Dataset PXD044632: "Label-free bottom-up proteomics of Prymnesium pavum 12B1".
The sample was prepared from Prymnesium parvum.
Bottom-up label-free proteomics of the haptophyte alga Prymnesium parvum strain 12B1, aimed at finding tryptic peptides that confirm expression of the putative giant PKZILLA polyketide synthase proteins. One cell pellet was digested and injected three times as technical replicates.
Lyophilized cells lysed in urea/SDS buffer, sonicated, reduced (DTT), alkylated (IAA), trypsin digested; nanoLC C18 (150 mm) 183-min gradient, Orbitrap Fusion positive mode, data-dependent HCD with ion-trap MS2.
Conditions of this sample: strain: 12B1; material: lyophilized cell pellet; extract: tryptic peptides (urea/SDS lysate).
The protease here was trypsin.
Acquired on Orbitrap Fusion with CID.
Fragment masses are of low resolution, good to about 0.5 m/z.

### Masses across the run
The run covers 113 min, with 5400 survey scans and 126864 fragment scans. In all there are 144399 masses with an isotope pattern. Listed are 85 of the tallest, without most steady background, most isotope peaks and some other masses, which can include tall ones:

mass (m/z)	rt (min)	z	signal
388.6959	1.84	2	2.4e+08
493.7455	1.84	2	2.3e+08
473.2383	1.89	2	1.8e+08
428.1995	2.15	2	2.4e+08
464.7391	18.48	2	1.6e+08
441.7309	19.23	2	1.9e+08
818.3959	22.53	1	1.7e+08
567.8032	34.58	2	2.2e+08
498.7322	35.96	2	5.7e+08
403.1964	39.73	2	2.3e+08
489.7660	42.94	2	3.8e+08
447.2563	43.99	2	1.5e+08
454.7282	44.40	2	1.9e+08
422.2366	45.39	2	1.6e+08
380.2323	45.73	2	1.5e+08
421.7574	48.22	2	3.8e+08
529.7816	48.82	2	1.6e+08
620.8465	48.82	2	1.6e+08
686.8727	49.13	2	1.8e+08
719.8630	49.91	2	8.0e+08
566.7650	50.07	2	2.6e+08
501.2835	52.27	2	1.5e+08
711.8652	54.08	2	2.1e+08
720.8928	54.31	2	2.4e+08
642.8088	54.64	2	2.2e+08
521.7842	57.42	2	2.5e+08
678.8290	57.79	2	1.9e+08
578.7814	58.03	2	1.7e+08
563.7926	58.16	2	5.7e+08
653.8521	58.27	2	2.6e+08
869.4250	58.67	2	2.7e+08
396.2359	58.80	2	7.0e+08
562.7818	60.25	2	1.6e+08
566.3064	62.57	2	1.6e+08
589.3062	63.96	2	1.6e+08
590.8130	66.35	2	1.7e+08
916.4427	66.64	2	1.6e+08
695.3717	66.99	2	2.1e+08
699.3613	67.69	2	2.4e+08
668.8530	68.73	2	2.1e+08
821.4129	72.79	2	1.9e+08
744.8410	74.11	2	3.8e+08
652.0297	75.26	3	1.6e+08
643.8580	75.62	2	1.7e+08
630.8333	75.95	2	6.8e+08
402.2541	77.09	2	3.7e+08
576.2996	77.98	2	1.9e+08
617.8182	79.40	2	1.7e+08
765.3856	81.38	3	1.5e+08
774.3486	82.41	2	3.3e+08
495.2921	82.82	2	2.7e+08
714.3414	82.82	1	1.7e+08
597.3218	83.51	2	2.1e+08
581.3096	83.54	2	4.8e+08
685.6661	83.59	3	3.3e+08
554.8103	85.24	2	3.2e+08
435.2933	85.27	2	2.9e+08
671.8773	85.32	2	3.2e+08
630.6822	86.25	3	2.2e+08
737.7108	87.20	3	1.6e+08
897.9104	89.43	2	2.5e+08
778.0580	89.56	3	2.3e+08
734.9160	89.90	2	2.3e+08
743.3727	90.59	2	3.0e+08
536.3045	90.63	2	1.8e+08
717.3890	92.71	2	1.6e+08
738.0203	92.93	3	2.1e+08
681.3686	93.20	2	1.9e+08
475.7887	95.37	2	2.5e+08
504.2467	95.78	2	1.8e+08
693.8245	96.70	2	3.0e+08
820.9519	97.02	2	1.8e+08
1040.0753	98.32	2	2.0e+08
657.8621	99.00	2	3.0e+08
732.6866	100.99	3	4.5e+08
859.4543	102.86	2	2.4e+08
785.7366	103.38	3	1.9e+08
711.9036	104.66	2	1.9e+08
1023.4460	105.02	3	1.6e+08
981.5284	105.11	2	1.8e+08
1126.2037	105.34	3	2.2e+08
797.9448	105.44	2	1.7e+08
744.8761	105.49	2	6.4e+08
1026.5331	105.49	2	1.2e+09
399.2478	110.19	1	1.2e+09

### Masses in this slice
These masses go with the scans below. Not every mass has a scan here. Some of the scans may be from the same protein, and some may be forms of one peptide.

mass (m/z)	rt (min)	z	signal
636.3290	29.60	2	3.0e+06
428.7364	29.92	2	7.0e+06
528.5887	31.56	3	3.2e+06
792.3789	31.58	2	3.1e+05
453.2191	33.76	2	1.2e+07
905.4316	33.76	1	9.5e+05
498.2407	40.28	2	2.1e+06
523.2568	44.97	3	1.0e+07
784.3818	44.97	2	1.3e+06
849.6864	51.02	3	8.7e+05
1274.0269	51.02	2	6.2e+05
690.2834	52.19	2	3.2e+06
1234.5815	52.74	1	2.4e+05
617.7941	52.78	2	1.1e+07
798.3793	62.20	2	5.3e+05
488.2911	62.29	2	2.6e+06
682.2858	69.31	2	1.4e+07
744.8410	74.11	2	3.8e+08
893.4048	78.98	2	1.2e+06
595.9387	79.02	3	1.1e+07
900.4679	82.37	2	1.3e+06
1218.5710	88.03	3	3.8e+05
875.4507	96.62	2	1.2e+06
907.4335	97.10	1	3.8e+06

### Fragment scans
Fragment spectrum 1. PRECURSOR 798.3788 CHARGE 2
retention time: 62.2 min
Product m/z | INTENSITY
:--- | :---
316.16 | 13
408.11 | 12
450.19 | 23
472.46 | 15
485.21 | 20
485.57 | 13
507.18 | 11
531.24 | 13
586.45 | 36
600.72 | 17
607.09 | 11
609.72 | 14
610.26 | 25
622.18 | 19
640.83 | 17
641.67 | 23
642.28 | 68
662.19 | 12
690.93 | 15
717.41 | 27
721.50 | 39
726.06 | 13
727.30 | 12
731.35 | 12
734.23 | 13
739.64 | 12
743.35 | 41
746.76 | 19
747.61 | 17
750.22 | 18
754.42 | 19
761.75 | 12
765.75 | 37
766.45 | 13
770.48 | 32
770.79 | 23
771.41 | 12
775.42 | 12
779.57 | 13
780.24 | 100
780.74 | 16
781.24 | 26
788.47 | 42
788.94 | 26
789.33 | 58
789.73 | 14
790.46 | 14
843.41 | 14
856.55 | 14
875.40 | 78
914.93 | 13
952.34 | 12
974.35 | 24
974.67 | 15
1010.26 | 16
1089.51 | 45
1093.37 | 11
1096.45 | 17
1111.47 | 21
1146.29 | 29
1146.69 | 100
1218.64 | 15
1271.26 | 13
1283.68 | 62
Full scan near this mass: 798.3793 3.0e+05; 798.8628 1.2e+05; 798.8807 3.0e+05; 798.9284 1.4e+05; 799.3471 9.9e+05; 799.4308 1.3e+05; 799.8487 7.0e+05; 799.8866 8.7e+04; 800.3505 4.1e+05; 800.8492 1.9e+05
Candidate: (+27.99)-NAVHGDVSAMTPGGVR, probability 0.85
Source protein: Serine hydroxymethyltransferase (AB1Y20_004229, A0AB34J648)
Assigned peaks: 485.21 -> y5 | 586.45 -> y6 | 717.41 -> y7 | 788.47 -> y8 | 875.40 -> y9 | 974.35 -> y10 | 1089.51 -> y11 | 1146.69 -> y12 | 1283.68 -> y13 | 642.28 -> y13^2+ | 450.19 -> b4 | 507.18 -> b5 | 622.18 -> b6 | 721.50 -> b7 | 1010.26 -> b10 | 1111.47 -> b11 | 1093.37 -> b11-H2O | 789.33 -> precursor-H2O^2+

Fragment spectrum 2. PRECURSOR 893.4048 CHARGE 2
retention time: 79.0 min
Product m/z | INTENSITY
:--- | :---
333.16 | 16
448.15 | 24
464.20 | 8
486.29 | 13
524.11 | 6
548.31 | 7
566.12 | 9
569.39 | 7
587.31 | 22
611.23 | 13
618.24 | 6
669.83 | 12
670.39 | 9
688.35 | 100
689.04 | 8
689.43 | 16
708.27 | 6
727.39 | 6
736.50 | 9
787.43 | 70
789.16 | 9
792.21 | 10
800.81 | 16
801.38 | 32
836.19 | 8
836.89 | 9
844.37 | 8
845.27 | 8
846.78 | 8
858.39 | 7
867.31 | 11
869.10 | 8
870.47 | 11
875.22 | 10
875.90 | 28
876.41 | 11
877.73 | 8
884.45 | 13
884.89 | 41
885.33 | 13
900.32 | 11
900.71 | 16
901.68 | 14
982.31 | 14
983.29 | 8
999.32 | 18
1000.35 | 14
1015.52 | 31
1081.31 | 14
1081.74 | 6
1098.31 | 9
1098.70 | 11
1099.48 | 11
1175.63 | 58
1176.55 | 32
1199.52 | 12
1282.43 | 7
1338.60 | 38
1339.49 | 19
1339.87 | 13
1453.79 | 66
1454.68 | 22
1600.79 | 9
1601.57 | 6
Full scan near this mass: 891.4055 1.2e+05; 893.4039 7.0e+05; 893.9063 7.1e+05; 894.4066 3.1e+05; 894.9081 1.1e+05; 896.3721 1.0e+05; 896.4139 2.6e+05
Candidate: NAFDYC(+57.02)DIVTTTTHK, probability 0.99
Source protein: Serine hydroxymethyltransferase (AB1Y20_004229, A0AB34J648)
Assigned peaks: 486.29 -> y4 | 587.31 -> y5 | 688.35 -> y6 | 787.43 -> y7 | 1015.52 -> y9 | 1175.63 -> y10 | 1338.60 -> y11 | 669.83 -> y11^2+ | 1453.79 -> y12 | 727.39 -> y12^2+ | 1600.79 -> y13 | 800.81 -> y13^2+ | 836.89 -> y14^2+ | 333.16 -> b3 | 448.15 -> b4 | 611.23 -> b5 | 999.32 -> b8 | 1098.31 -> b9 | 1199.52 -> b10 | 569.39 -> y5-H2O | 670.39 -> y6-H2O | 982.31 -> b8-NH3 | 1282.43 -> b11-H2O | 858.39 -> a7 | 884.89 -> precursor-H2O^2+ | 983.29 -> b8-NH3 M+1 | 1000.35 -> b8 M+1 | 1176.55 -> y10 M+1 | 1339.49 -> y11 M+1 | 1454.68 -> y12 M+1

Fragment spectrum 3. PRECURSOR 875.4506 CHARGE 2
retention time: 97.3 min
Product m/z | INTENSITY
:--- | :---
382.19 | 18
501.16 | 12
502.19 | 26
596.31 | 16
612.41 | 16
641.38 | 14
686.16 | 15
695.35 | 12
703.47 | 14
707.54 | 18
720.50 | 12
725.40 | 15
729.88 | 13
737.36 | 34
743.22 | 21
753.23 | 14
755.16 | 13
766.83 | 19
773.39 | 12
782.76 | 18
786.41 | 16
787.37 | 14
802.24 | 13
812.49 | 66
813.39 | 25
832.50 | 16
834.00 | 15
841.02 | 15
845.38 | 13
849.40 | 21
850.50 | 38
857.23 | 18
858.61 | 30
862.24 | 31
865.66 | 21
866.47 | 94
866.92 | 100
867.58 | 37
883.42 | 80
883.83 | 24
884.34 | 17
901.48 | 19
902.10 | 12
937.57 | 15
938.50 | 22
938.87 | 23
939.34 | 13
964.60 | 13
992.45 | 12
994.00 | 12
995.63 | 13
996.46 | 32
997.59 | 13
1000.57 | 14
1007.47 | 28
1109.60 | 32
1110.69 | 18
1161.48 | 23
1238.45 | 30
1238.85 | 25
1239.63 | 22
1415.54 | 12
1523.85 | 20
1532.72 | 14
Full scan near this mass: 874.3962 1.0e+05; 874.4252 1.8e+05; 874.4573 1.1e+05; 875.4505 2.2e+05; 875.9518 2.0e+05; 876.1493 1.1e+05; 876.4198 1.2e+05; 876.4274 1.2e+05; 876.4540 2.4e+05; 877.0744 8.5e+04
Candidate: QVNGIELIASENFTSK, probability 0.99
Source protein: Serine hydroxymethyltransferase (AB1Y20_004229, A0AB34J648)
Assigned peaks: 596.31 -> y5 | 725.40 -> y6 | 812.49 -> y7 | 883.42 -> y8 | 996.46 -> y9 | 1109.60 -> y10 | 1238.45 -> y11 | 641.38 -> b6 | 938.50 -> b9 | 382.19 -> b4-NH3 | 737.36 -> b7-NH3 | 849.40 -> b8-H2O | 850.50 -> b8-NH3 | 1007.47 -> b10-H2O | 866.92 -> precursor-H2O^2+ | 813.39 -> y7 M+1 | 997.59 -> y9 M+1 | 1110.69 -> y10 M+1

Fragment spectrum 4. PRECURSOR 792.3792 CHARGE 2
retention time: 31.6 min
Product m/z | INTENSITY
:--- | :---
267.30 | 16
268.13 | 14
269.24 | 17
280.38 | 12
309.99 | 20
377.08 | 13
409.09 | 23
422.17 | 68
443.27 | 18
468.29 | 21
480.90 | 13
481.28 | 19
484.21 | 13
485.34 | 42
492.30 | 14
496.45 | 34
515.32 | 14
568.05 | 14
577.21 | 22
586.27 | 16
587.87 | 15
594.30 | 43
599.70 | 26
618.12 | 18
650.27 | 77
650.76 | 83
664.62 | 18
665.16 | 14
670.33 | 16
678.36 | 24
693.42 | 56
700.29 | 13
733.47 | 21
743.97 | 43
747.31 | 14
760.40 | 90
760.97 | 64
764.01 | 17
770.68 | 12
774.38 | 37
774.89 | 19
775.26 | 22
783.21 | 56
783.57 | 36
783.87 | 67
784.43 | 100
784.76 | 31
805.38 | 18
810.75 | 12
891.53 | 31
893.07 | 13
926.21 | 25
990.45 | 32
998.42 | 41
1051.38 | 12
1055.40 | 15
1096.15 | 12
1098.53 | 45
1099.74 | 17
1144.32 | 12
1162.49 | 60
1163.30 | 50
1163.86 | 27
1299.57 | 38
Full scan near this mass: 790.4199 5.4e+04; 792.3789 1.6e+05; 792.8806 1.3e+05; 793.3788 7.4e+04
Compared with scan 1, the neutral mass is about 12.00 Da lighter. Recurring here: scan 1's y5 and y6. Moved by the same mass: scan 1's b10 to 998.42.
Candidate: NAVHGDVSAM(+15.99)TPGGVR, probability 0.99
Source protein: Serine hydroxymethyltransferase (AB1Y20_004229, A0AB34J648)
Assigned peaks: 485.34 -> y5 | 586.27 -> y6 | 733.47 -> y7 | 891.53 -> y9 | 990.45 -> y10 | 1162.49 -> y12 | 1299.57 -> y13 | 650.76 -> y13^2+ | 422.17 -> b4 | 594.30 -> b6 | 693.42 -> b7 | 998.42 -> b10 | 468.29 -> y5-NH3 | 577.21 -> b6-NH3 | 783.21 -> precursor-H2O^2+ | 1163.30 -> y12 M+1

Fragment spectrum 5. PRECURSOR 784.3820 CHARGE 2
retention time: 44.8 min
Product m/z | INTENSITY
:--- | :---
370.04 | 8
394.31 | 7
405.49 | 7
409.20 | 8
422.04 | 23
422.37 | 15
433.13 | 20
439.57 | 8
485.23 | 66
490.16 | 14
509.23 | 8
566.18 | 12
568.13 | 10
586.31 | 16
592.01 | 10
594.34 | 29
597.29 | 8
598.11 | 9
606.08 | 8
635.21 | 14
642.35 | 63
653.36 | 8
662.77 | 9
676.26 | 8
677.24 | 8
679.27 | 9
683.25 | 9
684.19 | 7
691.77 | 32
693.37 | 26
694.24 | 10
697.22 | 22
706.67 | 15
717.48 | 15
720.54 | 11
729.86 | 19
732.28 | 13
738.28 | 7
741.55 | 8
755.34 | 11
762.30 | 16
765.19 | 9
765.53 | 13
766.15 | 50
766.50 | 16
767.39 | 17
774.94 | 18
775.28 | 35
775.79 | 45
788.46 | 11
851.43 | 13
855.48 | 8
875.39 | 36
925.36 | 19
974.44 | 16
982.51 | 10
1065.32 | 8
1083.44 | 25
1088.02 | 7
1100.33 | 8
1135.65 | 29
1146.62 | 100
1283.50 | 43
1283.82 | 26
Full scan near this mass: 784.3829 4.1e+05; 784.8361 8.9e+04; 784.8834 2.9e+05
Against scan 4, the neutral mass is about 15.99 Da lighter. The peaks in common include that scan's b4, b6, b7, y5 and y6. Shifted by that mass: that scan's b10 to 982.51, y7 to 717.48, y9 to 875.39, y10 to 974.44, y12 to 1146.62.
Candidate: NAVHGDVSAMTPGGVR, probability 0.99
Source protein: Serine hydroxymethyltransferase (AB1Y20_004229, A0AB34J648)
Assigned peaks: 485.23 -> y5 | 586.31 -> y6 | 717.48 -> y7 | 788.46 -> y8 | 875.39 -> y9 | 974.44 -> y10 | 1146.62 -> y12 | 1283.50 -> y13 | 642.35 -> y13^2+ | 691.77 -> y14^2+ | 422.04 -> b4 | 594.34 -> b6 | 693.37 -> b7 | 851.43 -> b9 | 982.51 -> b10 | 1083.44 -> b11 | 370.04 -> y4-H2O | 676.26 -> b7-NH3 | 762.30 -> b8-H2O | 1065.32 -> b11-H2O | 394.31 -> a4 | 566.18 -> a6 | 775.79 -> precursor-H2O^2+ | 694.24 -> b7 M+1

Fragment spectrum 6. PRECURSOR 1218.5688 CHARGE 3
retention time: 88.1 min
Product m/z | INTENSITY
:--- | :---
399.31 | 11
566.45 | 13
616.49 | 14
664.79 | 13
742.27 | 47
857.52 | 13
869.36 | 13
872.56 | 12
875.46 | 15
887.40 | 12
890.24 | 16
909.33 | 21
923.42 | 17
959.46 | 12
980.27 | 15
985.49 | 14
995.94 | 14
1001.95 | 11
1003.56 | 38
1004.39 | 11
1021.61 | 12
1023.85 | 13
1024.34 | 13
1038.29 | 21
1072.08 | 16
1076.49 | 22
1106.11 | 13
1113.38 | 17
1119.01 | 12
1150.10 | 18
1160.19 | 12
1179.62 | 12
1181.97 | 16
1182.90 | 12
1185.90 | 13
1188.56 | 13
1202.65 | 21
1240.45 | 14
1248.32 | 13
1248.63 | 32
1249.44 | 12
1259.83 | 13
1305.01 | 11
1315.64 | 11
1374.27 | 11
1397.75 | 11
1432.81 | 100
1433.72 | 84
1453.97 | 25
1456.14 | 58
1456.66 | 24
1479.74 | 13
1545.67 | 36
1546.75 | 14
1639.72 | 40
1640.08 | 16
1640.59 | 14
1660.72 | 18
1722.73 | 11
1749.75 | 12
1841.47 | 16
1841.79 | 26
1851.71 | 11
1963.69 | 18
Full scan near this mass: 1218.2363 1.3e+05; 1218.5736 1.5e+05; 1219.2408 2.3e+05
Candidate: MAAPGSGAVPSASAGAAVGEPAGVSASGGAGGGEDLDAELQR isolated at M+1, probability 0.90
Assigned peaks: 616.49 -> y5 | 959.46 -> y8 | 1202.65 -> y11 | 1259.83 -> y12 | 923.42 -> y20^2+ | 1072.08 -> y23^2+ | 1150.10 -> y25^2+ | 1185.90 -> y26^2+ | 1456.14 -> y33^2+ | 742.27 -> b9 | 1639.72 -> b20 | 869.36 -> b21^2+ | 399.31 -> y3-NH3 | 1188.56 -> b30-H2O^2+ | 1545.67 -> b38-H2O^2+

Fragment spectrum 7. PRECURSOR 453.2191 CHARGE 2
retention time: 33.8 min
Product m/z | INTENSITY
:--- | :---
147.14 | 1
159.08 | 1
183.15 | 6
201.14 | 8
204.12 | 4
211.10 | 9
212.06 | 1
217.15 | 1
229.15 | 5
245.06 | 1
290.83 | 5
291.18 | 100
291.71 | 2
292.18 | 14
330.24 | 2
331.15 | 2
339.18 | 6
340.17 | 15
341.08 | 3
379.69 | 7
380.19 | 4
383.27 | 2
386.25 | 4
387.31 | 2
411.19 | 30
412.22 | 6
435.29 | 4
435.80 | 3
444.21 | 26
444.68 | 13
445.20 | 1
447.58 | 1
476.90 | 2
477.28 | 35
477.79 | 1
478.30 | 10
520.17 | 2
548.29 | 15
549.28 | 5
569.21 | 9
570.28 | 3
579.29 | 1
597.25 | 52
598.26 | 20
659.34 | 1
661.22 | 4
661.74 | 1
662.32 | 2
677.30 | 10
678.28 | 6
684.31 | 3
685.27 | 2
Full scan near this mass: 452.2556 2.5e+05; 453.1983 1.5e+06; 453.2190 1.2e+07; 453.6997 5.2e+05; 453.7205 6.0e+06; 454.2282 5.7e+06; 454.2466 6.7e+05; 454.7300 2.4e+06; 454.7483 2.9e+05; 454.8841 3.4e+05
Candidate: EVEAWSGK, probability 0.99
Source protein: Serine hydroxymethyltransferase (AB1Y20_004229, A0AB34J648)
Assigned peaks: 204.12 -> y2 | 291.18 -> y3 | 477.28 -> y4 | 548.29 -> y5 | 677.30 -> y6 | 339.18 -> y6^2+ | 229.15 -> b2 | 211.10 -> b2-H2O | 340.17 -> b3-H2O | 411.19 -> b4-H2O | 597.25 -> b5-H2O | 684.31 -> b6-H2O | 201.14 -> a2 | 444.21 -> precursor-H2O^2+ | 549.28 -> y5 M+1 | 598.26 -> b5-H2O M+1 | 678.28 -> y6 M+1 | 685.27 -> b6-H2O M+1

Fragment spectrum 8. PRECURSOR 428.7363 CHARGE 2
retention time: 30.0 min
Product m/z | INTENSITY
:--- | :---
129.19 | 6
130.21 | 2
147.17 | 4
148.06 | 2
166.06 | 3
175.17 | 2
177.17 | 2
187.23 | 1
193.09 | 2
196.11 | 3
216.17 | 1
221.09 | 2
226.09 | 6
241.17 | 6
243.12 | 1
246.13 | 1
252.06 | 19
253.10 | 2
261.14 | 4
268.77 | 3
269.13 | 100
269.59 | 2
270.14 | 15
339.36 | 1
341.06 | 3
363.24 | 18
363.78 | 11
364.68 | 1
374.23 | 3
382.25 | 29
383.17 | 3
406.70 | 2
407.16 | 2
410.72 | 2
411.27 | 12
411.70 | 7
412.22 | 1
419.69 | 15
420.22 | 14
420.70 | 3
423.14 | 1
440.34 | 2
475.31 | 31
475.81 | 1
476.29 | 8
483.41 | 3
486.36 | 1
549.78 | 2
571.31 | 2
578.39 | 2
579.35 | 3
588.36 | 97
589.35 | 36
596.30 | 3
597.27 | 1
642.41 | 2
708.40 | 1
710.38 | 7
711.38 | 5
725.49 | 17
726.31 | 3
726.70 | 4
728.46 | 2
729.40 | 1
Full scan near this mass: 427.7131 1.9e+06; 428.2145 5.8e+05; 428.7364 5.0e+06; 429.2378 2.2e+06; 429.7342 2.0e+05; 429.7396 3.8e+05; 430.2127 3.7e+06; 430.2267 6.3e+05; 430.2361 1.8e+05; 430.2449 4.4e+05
Candidate: MHITLNK, probability 0.99
Source protein: Serine hydroxymethyltransferase (AB1Y20_004229, A0AB34J648)
Assigned peaks: 147.17 -> y1 | 261.14 -> y2 | 374.23 -> y3 | 475.31 -> y4 | 588.36 -> y5 | 725.49 -> y6 | 363.24 -> y6^2+ | 269.13 -> b2 | 382.25 -> b3 | 483.41 -> b4 | 596.30 -> b5 | 710.38 -> b6 | 129.19 -> y1-H2O | 252.06 -> b2-NH3 | 578.39 -> b5-H2O | 241.17 -> a2 | 419.69 -> precursor-H2O^2+ | 383.17 -> b3 M+1 | 589.35 -> y5 M+1 | 597.27 -> b5 M+1 | 726.31 -> y6 M+1

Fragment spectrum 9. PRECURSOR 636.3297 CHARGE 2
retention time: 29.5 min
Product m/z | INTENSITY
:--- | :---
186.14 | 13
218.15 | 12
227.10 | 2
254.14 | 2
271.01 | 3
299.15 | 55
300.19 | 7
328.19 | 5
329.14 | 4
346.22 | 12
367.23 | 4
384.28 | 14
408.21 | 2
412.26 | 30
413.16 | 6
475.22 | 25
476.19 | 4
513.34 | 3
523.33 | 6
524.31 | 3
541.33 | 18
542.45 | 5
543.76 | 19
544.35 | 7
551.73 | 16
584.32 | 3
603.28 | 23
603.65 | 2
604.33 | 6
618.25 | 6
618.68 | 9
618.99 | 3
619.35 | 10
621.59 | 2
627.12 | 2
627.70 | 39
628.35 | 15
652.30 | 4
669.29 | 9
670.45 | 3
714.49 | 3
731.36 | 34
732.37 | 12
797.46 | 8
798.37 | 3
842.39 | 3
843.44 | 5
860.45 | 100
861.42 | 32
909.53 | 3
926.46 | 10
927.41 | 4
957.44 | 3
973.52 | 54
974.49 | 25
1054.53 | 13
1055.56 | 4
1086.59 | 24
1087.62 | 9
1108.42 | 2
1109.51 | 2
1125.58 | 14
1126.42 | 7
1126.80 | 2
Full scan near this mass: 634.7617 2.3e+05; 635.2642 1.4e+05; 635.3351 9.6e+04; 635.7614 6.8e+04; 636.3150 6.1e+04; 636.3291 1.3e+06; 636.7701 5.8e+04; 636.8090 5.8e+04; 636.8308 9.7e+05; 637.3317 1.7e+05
Candidate: GQLIEQQEQAK, probability 0.99
Source protein: GrpE protein homolog (AB1Y20_021908, A0AB34JGC2)
Assigned peaks: 218.15 -> y2 | 346.22 -> y3 | 475.22 -> y4 | 603.28 -> y5 | 731.36 -> y6 | 860.45 -> y7 | 973.52 -> y8 | 1086.59 -> y9 | 543.76 -> y9^2+ | 186.14 -> b2 | 299.15 -> b3 | 412.26 -> b4 | 541.33 -> b5 | 669.29 -> b6 | 797.46 -> b7 | 926.46 -> b8 | 1054.53 -> b9 | 1125.58 -> b10 | 328.19 -> y3-H2O | 842.39 -> y7-H2O | 843.44 -> y7-NH3 | 523.33 -> b5-H2O | 652.30 -> b6-NH3 | 909.53 -> b8-NH3 | 384.28 -> a4 | 513.34 -> a5 | 627.70 -> precursor-H2O^2+ | 413.16 -> b4 M+1 | 476.19 -> y4 M+1 | 542.45 -> b5 M+1 | 670.45 -> b6 M+1 | 732.37 -> y6 M+1 | 798.37 -> b7 M+1 | 861.42 -> y7 M+1 | 927.41 -> b8 M+1 | 974.49 -> y8 M+1 | 1055.56 -> b9 M+1 | 1087.62 -> y9 M+1 | 1126.42 -> b10 M+1

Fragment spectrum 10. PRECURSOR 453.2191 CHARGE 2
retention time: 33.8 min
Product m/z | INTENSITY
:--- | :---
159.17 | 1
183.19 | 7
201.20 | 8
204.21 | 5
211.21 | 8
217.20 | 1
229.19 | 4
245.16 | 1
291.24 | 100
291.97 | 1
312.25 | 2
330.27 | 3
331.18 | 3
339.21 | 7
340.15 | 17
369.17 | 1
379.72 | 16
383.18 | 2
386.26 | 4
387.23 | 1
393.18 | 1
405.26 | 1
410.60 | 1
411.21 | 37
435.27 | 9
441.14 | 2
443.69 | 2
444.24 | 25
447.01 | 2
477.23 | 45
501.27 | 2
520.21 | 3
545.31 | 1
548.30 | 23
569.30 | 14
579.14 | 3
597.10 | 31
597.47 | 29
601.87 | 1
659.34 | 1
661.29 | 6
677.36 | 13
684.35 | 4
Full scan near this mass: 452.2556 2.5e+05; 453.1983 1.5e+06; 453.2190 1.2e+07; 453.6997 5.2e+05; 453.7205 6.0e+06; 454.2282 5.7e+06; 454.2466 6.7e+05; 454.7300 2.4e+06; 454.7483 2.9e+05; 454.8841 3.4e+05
The same precursor as scan 7 and at about the same time. Shared peaks include scan 7's b2, y2, y3, y4, y5, y6 and y6^2+.
Candidate: EVEAWSGK, probability 0.99
Source protein: Serine hydroxymethyltransferase (AB1Y20_004229, A0AB34J648)
Assigned peaks: 204.21 -> y2 | 291.24 -> y3 | 477.23 -> y4 | 548.30 -> y5 | 677.36 -> y6 | 339.21 -> y6^2+ | 229.19 -> b2 | 379.72 -> y7-H2O^2+ | 211.21 -> b2-H2O | 340.15 -> b3-H2O | 411.21 -> b4-H2O | 684.35 -> b6-H2O | 201.20 -> a2 | 444.24 -> precursor-H2O^2+

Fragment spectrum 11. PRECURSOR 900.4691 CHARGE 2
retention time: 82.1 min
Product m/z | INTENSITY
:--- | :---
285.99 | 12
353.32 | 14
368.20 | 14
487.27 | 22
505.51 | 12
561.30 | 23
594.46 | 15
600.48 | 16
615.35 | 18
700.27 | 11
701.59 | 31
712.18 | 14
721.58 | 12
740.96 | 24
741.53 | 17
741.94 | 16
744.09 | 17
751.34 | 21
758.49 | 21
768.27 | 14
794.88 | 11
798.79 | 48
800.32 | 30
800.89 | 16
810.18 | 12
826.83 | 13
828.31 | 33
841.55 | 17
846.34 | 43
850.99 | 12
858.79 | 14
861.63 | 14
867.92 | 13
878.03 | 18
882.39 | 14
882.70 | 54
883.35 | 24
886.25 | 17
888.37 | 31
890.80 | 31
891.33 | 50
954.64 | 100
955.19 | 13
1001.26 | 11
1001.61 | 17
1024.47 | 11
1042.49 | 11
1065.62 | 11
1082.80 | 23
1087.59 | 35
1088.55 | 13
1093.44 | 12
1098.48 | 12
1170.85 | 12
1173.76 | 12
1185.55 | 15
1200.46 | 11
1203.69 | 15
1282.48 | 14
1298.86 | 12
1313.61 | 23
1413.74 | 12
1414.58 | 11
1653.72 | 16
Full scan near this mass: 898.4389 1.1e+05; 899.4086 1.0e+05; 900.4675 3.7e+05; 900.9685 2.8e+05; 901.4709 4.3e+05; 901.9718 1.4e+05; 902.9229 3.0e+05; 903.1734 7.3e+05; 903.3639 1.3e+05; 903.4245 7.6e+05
Candidate: AESVDSEQPVGTILQVK, probability 0.99
Source protein: GrpE protein homolog (AB1Y20_021908, A0AB34JGC2)
Assigned peaks: 487.27 -> y4 | 600.48 -> y5 | 701.59 -> y6 | 758.49 -> y7 | 954.64 -> y9 | 1082.80 -> y10 | 1298.86 -> y12 | 1413.74 -> y13 | 800.32 -> y15^2+ | 846.34 -> b8 | 1042.49 -> b10 | 1200.46 -> b12 | 1313.61 -> b13 | 1653.72 -> b16 | 741.53 -> y7-NH3 | 1065.62 -> y10-NH3 | 700.27 -> b7-H2O | 828.31 -> b8-H2O | 1024.47 -> b10-H2O | 561.30 -> a6 | 891.33 -> precursor-H2O^2+ | 1414.58 -> y13 M+1

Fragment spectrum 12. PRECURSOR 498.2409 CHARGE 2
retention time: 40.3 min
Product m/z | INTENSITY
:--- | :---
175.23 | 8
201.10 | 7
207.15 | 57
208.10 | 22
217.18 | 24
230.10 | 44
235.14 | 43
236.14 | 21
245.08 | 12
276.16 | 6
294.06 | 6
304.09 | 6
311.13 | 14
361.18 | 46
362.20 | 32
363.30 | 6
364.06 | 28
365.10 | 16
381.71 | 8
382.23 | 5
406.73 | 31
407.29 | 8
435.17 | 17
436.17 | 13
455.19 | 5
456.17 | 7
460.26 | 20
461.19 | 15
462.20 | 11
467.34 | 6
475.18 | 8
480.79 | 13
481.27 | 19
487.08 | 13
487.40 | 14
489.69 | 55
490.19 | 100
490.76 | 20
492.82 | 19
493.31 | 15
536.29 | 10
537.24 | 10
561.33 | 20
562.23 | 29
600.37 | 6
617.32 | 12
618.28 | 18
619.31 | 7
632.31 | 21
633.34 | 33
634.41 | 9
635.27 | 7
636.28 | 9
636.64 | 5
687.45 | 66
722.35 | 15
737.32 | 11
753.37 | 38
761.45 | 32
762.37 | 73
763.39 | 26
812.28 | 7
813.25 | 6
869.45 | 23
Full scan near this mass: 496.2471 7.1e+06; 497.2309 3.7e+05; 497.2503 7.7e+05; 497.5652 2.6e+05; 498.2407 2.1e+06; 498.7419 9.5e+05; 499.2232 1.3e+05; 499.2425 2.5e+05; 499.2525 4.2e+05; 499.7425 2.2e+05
Candidate: SFEATVGER, probability 0.99
Source protein: GrpE protein homolog (AB1Y20_021908, A0AB34JGC2)
Assigned peaks: 175.23 -> y1 | 304.09 -> y2 | 361.18 -> y3 | 460.26 -> y4 | 561.33 -> y5 | 632.31 -> y6 | 761.45 -> y7 | 235.14 -> b2 | 364.06 -> b3 | 435.17 -> b4 | 536.29 -> b5 | 635.27 -> b6 | 217.18 -> b2-H2O | 617.32 -> b6-H2O | 207.15 -> a2 | 407.29 -> a4 | 489.69 -> precursor-H2O^2+ | 490.19 -> precursor-NH3^2+

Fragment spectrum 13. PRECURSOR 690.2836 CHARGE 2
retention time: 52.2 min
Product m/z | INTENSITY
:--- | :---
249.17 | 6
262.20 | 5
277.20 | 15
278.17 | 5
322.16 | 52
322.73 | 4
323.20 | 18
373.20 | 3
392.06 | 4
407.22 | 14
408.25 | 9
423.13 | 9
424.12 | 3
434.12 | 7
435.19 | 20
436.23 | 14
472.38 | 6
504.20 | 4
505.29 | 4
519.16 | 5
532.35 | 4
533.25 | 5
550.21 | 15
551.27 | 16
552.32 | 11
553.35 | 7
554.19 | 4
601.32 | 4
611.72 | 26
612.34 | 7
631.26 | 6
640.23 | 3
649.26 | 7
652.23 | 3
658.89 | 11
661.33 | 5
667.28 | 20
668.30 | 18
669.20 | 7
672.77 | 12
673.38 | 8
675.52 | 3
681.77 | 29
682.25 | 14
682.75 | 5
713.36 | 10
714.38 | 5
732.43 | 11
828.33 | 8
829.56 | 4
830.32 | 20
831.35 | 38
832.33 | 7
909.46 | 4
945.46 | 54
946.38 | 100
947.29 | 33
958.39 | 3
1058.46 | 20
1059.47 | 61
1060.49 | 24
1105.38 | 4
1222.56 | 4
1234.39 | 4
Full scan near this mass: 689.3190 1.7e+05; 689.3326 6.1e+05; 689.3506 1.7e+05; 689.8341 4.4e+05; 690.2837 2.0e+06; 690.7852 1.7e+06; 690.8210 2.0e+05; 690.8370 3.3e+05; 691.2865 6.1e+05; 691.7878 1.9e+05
Candidate: TGYIDYDEM(+15.99)EK, probability 0.99
Source protein: Serine hydroxymethyltransferase (AB1Y20_004229, A0AB34J648)
Assigned peaks: 423.13 -> y3 | 667.28 -> y5 | 830.32 -> y6 | 945.46 -> y7 | 1058.46 -> y8 | 322.16 -> b3 | 435.19 -> b4 | 550.21 -> b5 | 713.36 -> b6 | 828.33 -> b7 | 649.26 -> y5-H2O | 532.35 -> b5-H2O | 533.25 -> b5-NH3 | 407.22 -> a4 | 682.25 -> precursor-NH3^2+ | 424.12 -> y3 M+1 | 714.38 -> b6 M+1

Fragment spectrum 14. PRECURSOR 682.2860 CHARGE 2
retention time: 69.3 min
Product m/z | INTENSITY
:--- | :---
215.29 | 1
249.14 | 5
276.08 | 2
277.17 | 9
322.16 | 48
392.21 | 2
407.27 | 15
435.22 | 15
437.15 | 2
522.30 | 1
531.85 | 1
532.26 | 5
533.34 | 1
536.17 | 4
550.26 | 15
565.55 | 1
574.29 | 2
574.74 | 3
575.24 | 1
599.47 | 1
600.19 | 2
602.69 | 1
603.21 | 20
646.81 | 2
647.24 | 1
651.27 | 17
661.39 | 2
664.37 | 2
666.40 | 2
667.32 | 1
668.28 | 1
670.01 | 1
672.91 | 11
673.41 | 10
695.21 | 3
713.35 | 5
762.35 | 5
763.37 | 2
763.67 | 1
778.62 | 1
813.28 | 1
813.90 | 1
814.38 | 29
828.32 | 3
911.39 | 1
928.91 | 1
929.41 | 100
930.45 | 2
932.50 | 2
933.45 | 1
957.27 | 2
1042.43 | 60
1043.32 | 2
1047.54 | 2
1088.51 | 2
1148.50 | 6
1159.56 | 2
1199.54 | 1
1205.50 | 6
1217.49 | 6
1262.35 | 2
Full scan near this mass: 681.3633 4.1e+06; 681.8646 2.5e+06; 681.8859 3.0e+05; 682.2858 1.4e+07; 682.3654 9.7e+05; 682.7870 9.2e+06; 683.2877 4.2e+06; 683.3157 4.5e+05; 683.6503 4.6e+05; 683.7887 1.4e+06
Compared with scan 13, this peptide measures about 16.00 Da lighter. The peaks in common include that scan's b3, b4, b5, b6 and b7. Moved by the same mass: that scan's y5 to 651.27, y6 to 814.38, y7 to 929.41, y8 to 1042.43.
Candidate: TGYIDYDEMEK, probability 0.99
Source protein: Serine hydroxymethyltransferase (AB1Y20_004229, A0AB34J648)
Assigned peaks: 276.08 -> y2 | 536.17 -> y4 | 651.27 -> y5 | 814.38 -> y6 | 929.41 -> y7 | 1042.43 -> y8 | 1205.50 -> y9 | 603.21 -> y9^2+ | 322.16 -> b3 | 435.22 -> b4 | 550.26 -> b5 | 713.35 -> b6 | 828.32 -> b7 | 1217.49 -> b10 | 532.26 -> b5-H2O | 695.21 -> b6-H2O | 407.27 -> y3 or a4 | 673.41 -> precursor-H2O^2+ | 533.34 -> b5-H2O M+1 | 930.45 -> y7 M+1 | 1043.32 -> y8 M+1

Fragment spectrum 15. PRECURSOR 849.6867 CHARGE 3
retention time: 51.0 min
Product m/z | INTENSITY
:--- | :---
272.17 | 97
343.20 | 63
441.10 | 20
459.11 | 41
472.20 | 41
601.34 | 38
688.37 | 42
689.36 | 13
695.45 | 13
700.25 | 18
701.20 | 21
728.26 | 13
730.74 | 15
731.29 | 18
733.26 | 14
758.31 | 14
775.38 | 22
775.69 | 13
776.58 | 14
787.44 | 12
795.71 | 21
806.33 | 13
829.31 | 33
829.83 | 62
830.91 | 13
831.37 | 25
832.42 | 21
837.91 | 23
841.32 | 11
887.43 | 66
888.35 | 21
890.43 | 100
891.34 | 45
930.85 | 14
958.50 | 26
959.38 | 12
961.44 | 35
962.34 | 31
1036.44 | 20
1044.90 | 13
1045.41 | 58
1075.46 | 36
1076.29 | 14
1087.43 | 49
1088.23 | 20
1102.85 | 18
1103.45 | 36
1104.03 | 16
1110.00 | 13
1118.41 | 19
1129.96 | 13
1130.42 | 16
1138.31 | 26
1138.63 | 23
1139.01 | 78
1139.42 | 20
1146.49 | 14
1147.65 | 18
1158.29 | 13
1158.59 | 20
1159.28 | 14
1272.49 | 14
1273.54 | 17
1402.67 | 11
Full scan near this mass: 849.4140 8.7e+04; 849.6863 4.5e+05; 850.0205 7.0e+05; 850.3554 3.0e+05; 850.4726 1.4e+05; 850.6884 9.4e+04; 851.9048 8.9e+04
Candidate: EAEEPTTEAEANEANADSSEEAPR, probability 0.99
Source protein: GrpE protein homolog (AB1Y20_021908, A0AB34JGC2)
Assigned peaks: 272.17 -> y2 | 343.20 -> y3 | 472.20 -> y4 | 601.34 -> y5 | 688.37 -> y6 | 775.38 -> y7 | 890.43 -> y8 | 961.44 -> y9 | 1075.46 -> y10 | 1146.49 -> y11 | 695.45 -> y13^2+ | 731.29 -> y14^2+ | 795.71 -> y15^2+ | 1045.41 -> y20^2+ | 459.11 -> b4 | 758.31 -> b7 | 887.43 -> b8 | 958.50 -> b9 | 1087.43 -> b10 | 1158.59 -> b11 | 1272.49 -> b12 | 701.20 -> b13^2+ | 829.83 -> b16^2+ | 930.85 -> b18^2+ | 1102.85 -> b21^2+ | 1138.63 -> b22^2+ | 441.10 -> b4-H2O | 689.36 -> y6 M+1 | 888.35 -> b8 M+1 | 891.34 -> y8 M+1 | 959.38 -> b9 M+1 | 1076.29 -> y10 M+1

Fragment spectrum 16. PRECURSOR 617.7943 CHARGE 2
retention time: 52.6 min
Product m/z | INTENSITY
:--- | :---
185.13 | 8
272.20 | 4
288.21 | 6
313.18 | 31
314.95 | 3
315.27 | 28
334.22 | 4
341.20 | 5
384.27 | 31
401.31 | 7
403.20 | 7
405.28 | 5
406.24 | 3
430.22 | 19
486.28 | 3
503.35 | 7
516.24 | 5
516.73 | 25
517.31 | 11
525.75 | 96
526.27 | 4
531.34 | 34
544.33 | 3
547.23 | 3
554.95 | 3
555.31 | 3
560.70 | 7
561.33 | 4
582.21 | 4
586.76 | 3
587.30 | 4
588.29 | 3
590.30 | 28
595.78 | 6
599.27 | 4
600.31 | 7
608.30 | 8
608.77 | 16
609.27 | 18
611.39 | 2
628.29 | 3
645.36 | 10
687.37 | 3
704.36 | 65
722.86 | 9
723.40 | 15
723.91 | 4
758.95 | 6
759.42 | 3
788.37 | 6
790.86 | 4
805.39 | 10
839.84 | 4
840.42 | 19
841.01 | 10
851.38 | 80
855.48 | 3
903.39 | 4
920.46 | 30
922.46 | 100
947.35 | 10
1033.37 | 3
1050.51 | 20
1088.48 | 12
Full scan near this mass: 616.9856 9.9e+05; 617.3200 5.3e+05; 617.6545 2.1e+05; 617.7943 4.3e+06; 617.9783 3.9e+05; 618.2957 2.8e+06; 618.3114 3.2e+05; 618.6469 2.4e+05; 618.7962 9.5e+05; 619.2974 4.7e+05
Candidate: ALQAFNC(+57.02)DPAK, probability 0.99
Source protein: Serine hydroxymethyltransferase (AB1Y20_004229, A0AB34J648)
Assigned peaks: 315.27 -> y3 | 430.22 -> y4 | 590.30 -> y5 | 704.36 -> y6 | 851.38 -> y7 | 922.46 -> y8 | 1050.51 -> y9 | 525.75 -> y9^2+ | 185.13 -> b2 | 313.18 -> b3 | 384.27 -> b4 | 531.34 -> b5 | 645.36 -> b6 | 805.39 -> b7 | 920.46 -> b8 | 1088.48 -> b10 | 687.37 -> y6-NH3 | 516.73 -> y9-H2O^2+ | 628.29 -> b6-NH3 | 788.37 -> b7-NH3 | 903.39 -> b8-NH3 | 503.35 -> a5 | 608.77 -> precursor-H2O^2+

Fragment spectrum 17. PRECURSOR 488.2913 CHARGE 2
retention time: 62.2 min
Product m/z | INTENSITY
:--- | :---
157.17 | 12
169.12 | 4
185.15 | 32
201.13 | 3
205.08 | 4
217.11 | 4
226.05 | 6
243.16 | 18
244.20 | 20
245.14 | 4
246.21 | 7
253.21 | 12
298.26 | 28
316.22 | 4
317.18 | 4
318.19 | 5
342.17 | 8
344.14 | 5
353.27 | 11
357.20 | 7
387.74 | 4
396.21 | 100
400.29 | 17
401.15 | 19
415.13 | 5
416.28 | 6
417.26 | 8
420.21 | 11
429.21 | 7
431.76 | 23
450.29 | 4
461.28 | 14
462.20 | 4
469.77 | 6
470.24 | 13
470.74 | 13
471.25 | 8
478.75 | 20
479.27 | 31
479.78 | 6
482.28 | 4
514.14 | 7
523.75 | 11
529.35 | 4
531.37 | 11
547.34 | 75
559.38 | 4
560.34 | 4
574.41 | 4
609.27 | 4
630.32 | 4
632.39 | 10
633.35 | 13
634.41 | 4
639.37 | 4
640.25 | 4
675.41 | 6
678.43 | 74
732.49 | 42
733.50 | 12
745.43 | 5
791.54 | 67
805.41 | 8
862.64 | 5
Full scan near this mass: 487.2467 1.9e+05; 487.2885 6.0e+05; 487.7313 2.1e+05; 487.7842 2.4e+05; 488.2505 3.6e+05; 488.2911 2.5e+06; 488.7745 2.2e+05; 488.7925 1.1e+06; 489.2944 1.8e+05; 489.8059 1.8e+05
Candidate: LALMFRPK, probability 0.99
Source protein: Serine hydroxymethyltransferase (AB1Y20_004229, A0AB34J648)
Assigned peaks: 244.20 -> y2 | 400.29 -> y3 | 547.34 -> y4 | 678.43 -> y5 | 791.54 -> y6 | 396.21 -> y6^2+ | 862.64 -> y7 | 431.76 -> y7^2+ | 185.15 -> b2 | 298.26 -> b3 | 429.21 -> b4 | 732.49 -> b6 | 529.35 -> y4-H2O | 157.17 -> a2 | 479.27 -> precursor-H2O^2+ | 733.50 -> b6 M+1

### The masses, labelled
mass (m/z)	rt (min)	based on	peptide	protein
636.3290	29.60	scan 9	GQLIEQQEQAK	GrpE protein homolog (A0AB34JGC2)
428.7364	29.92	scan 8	MHITLNK	Serine hydroxymethyltransferase (A0AB34J648)
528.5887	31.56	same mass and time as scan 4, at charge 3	NAVHGDVSAM(+15.99)TPGGVR	Serine hydroxymethyltransferase (A0AB34J648)
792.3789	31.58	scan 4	NAVHGDVSAM(+15.99)TPGGVR	Serine hydroxymethyltransferase (A0AB34J648)
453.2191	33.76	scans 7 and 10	EVEAWSGK	Serine hydroxymethyltransferase (A0AB34J648)
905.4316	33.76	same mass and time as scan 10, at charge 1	EVEAWSGK	Serine hydroxymethyltransferase (A0AB34J648)
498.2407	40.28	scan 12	SFEATVGER	GrpE protein homolog (A0AB34JGC2)
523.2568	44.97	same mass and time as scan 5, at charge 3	NAVHGDVSAMTPGGVR	Serine hydroxymethyltransferase (A0AB34J648)
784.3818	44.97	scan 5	NAVHGDVSAMTPGGVR	Serine hydroxymethyltransferase (A0AB34J648)
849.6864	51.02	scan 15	EAEEPTTEAEANEANADSSEEAPR	GrpE protein homolog (A0AB34JGC2)
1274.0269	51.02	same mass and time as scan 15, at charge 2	EAEEPTTEAEANEANADSSEEAPR	GrpE protein homolog (A0AB34JGC2)
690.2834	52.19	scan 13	TGYIDYDEM(+15.99)EK	Serine hydroxymethyltransferase (A0AB34J648)
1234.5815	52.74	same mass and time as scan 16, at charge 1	ALQAFNC(+57.02)DPAK	Serine hydroxymethyltransferase (A0AB34J648)
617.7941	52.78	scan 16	ALQAFNC(+57.02)DPAK	Serine hydroxymethyltransferase (A0AB34J648)
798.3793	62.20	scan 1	(+27.99)-NAVHGDVSAMTPGGVR	Serine hydroxymethyltransferase (A0AB34J648)
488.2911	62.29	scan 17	LALMFRPK	Serine hydroxymethyltransferase (A0AB34J648)
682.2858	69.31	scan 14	TGYIDYDEMEK	Serine hydroxymethyltransferase (A0AB34J648)
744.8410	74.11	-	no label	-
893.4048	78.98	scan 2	NAFDYC(+57.02)DIVTTTTHK	Serine hydroxymethyltransferase (A0AB34J648)
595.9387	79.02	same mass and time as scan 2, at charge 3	NAFDYC(+57.02)DIVTTTTHK	Serine hydroxymethyltransferase (A0AB34J648)
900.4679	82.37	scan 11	AESVDSEQPVGTILQVK	GrpE protein homolog (A0AB34JGC2)
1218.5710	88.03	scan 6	MAAPGSGAVPSASAGAAVGEPAGVSASGGAGGGEDLDAELQR isolated at M+1	-
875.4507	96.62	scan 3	QVNGIELIASENFTSK	Serine hydroxymethyltransferase (A0AB34J648)
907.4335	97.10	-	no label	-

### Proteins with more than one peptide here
- Scans 1, 2, 3, 4, 5, 7, 8, 10, 13, 14, 16 and 17: 8 peptides of Serine hydroxymethyltransferase (AB1Y20_004229, A0AB34J648). These scans cover residues 50-65, 106-116, 184-202, 249-263, 380-402 and 465-472 of its 478 residues.
- Scans 9, 11, 12 and 15: 4 peptides of GrpE protein homolog (AB1Y20_021908, A0AB34JGC2). These scans cover residues 53-76, 100-110, 194-202 and 211-227 of its 282 residues.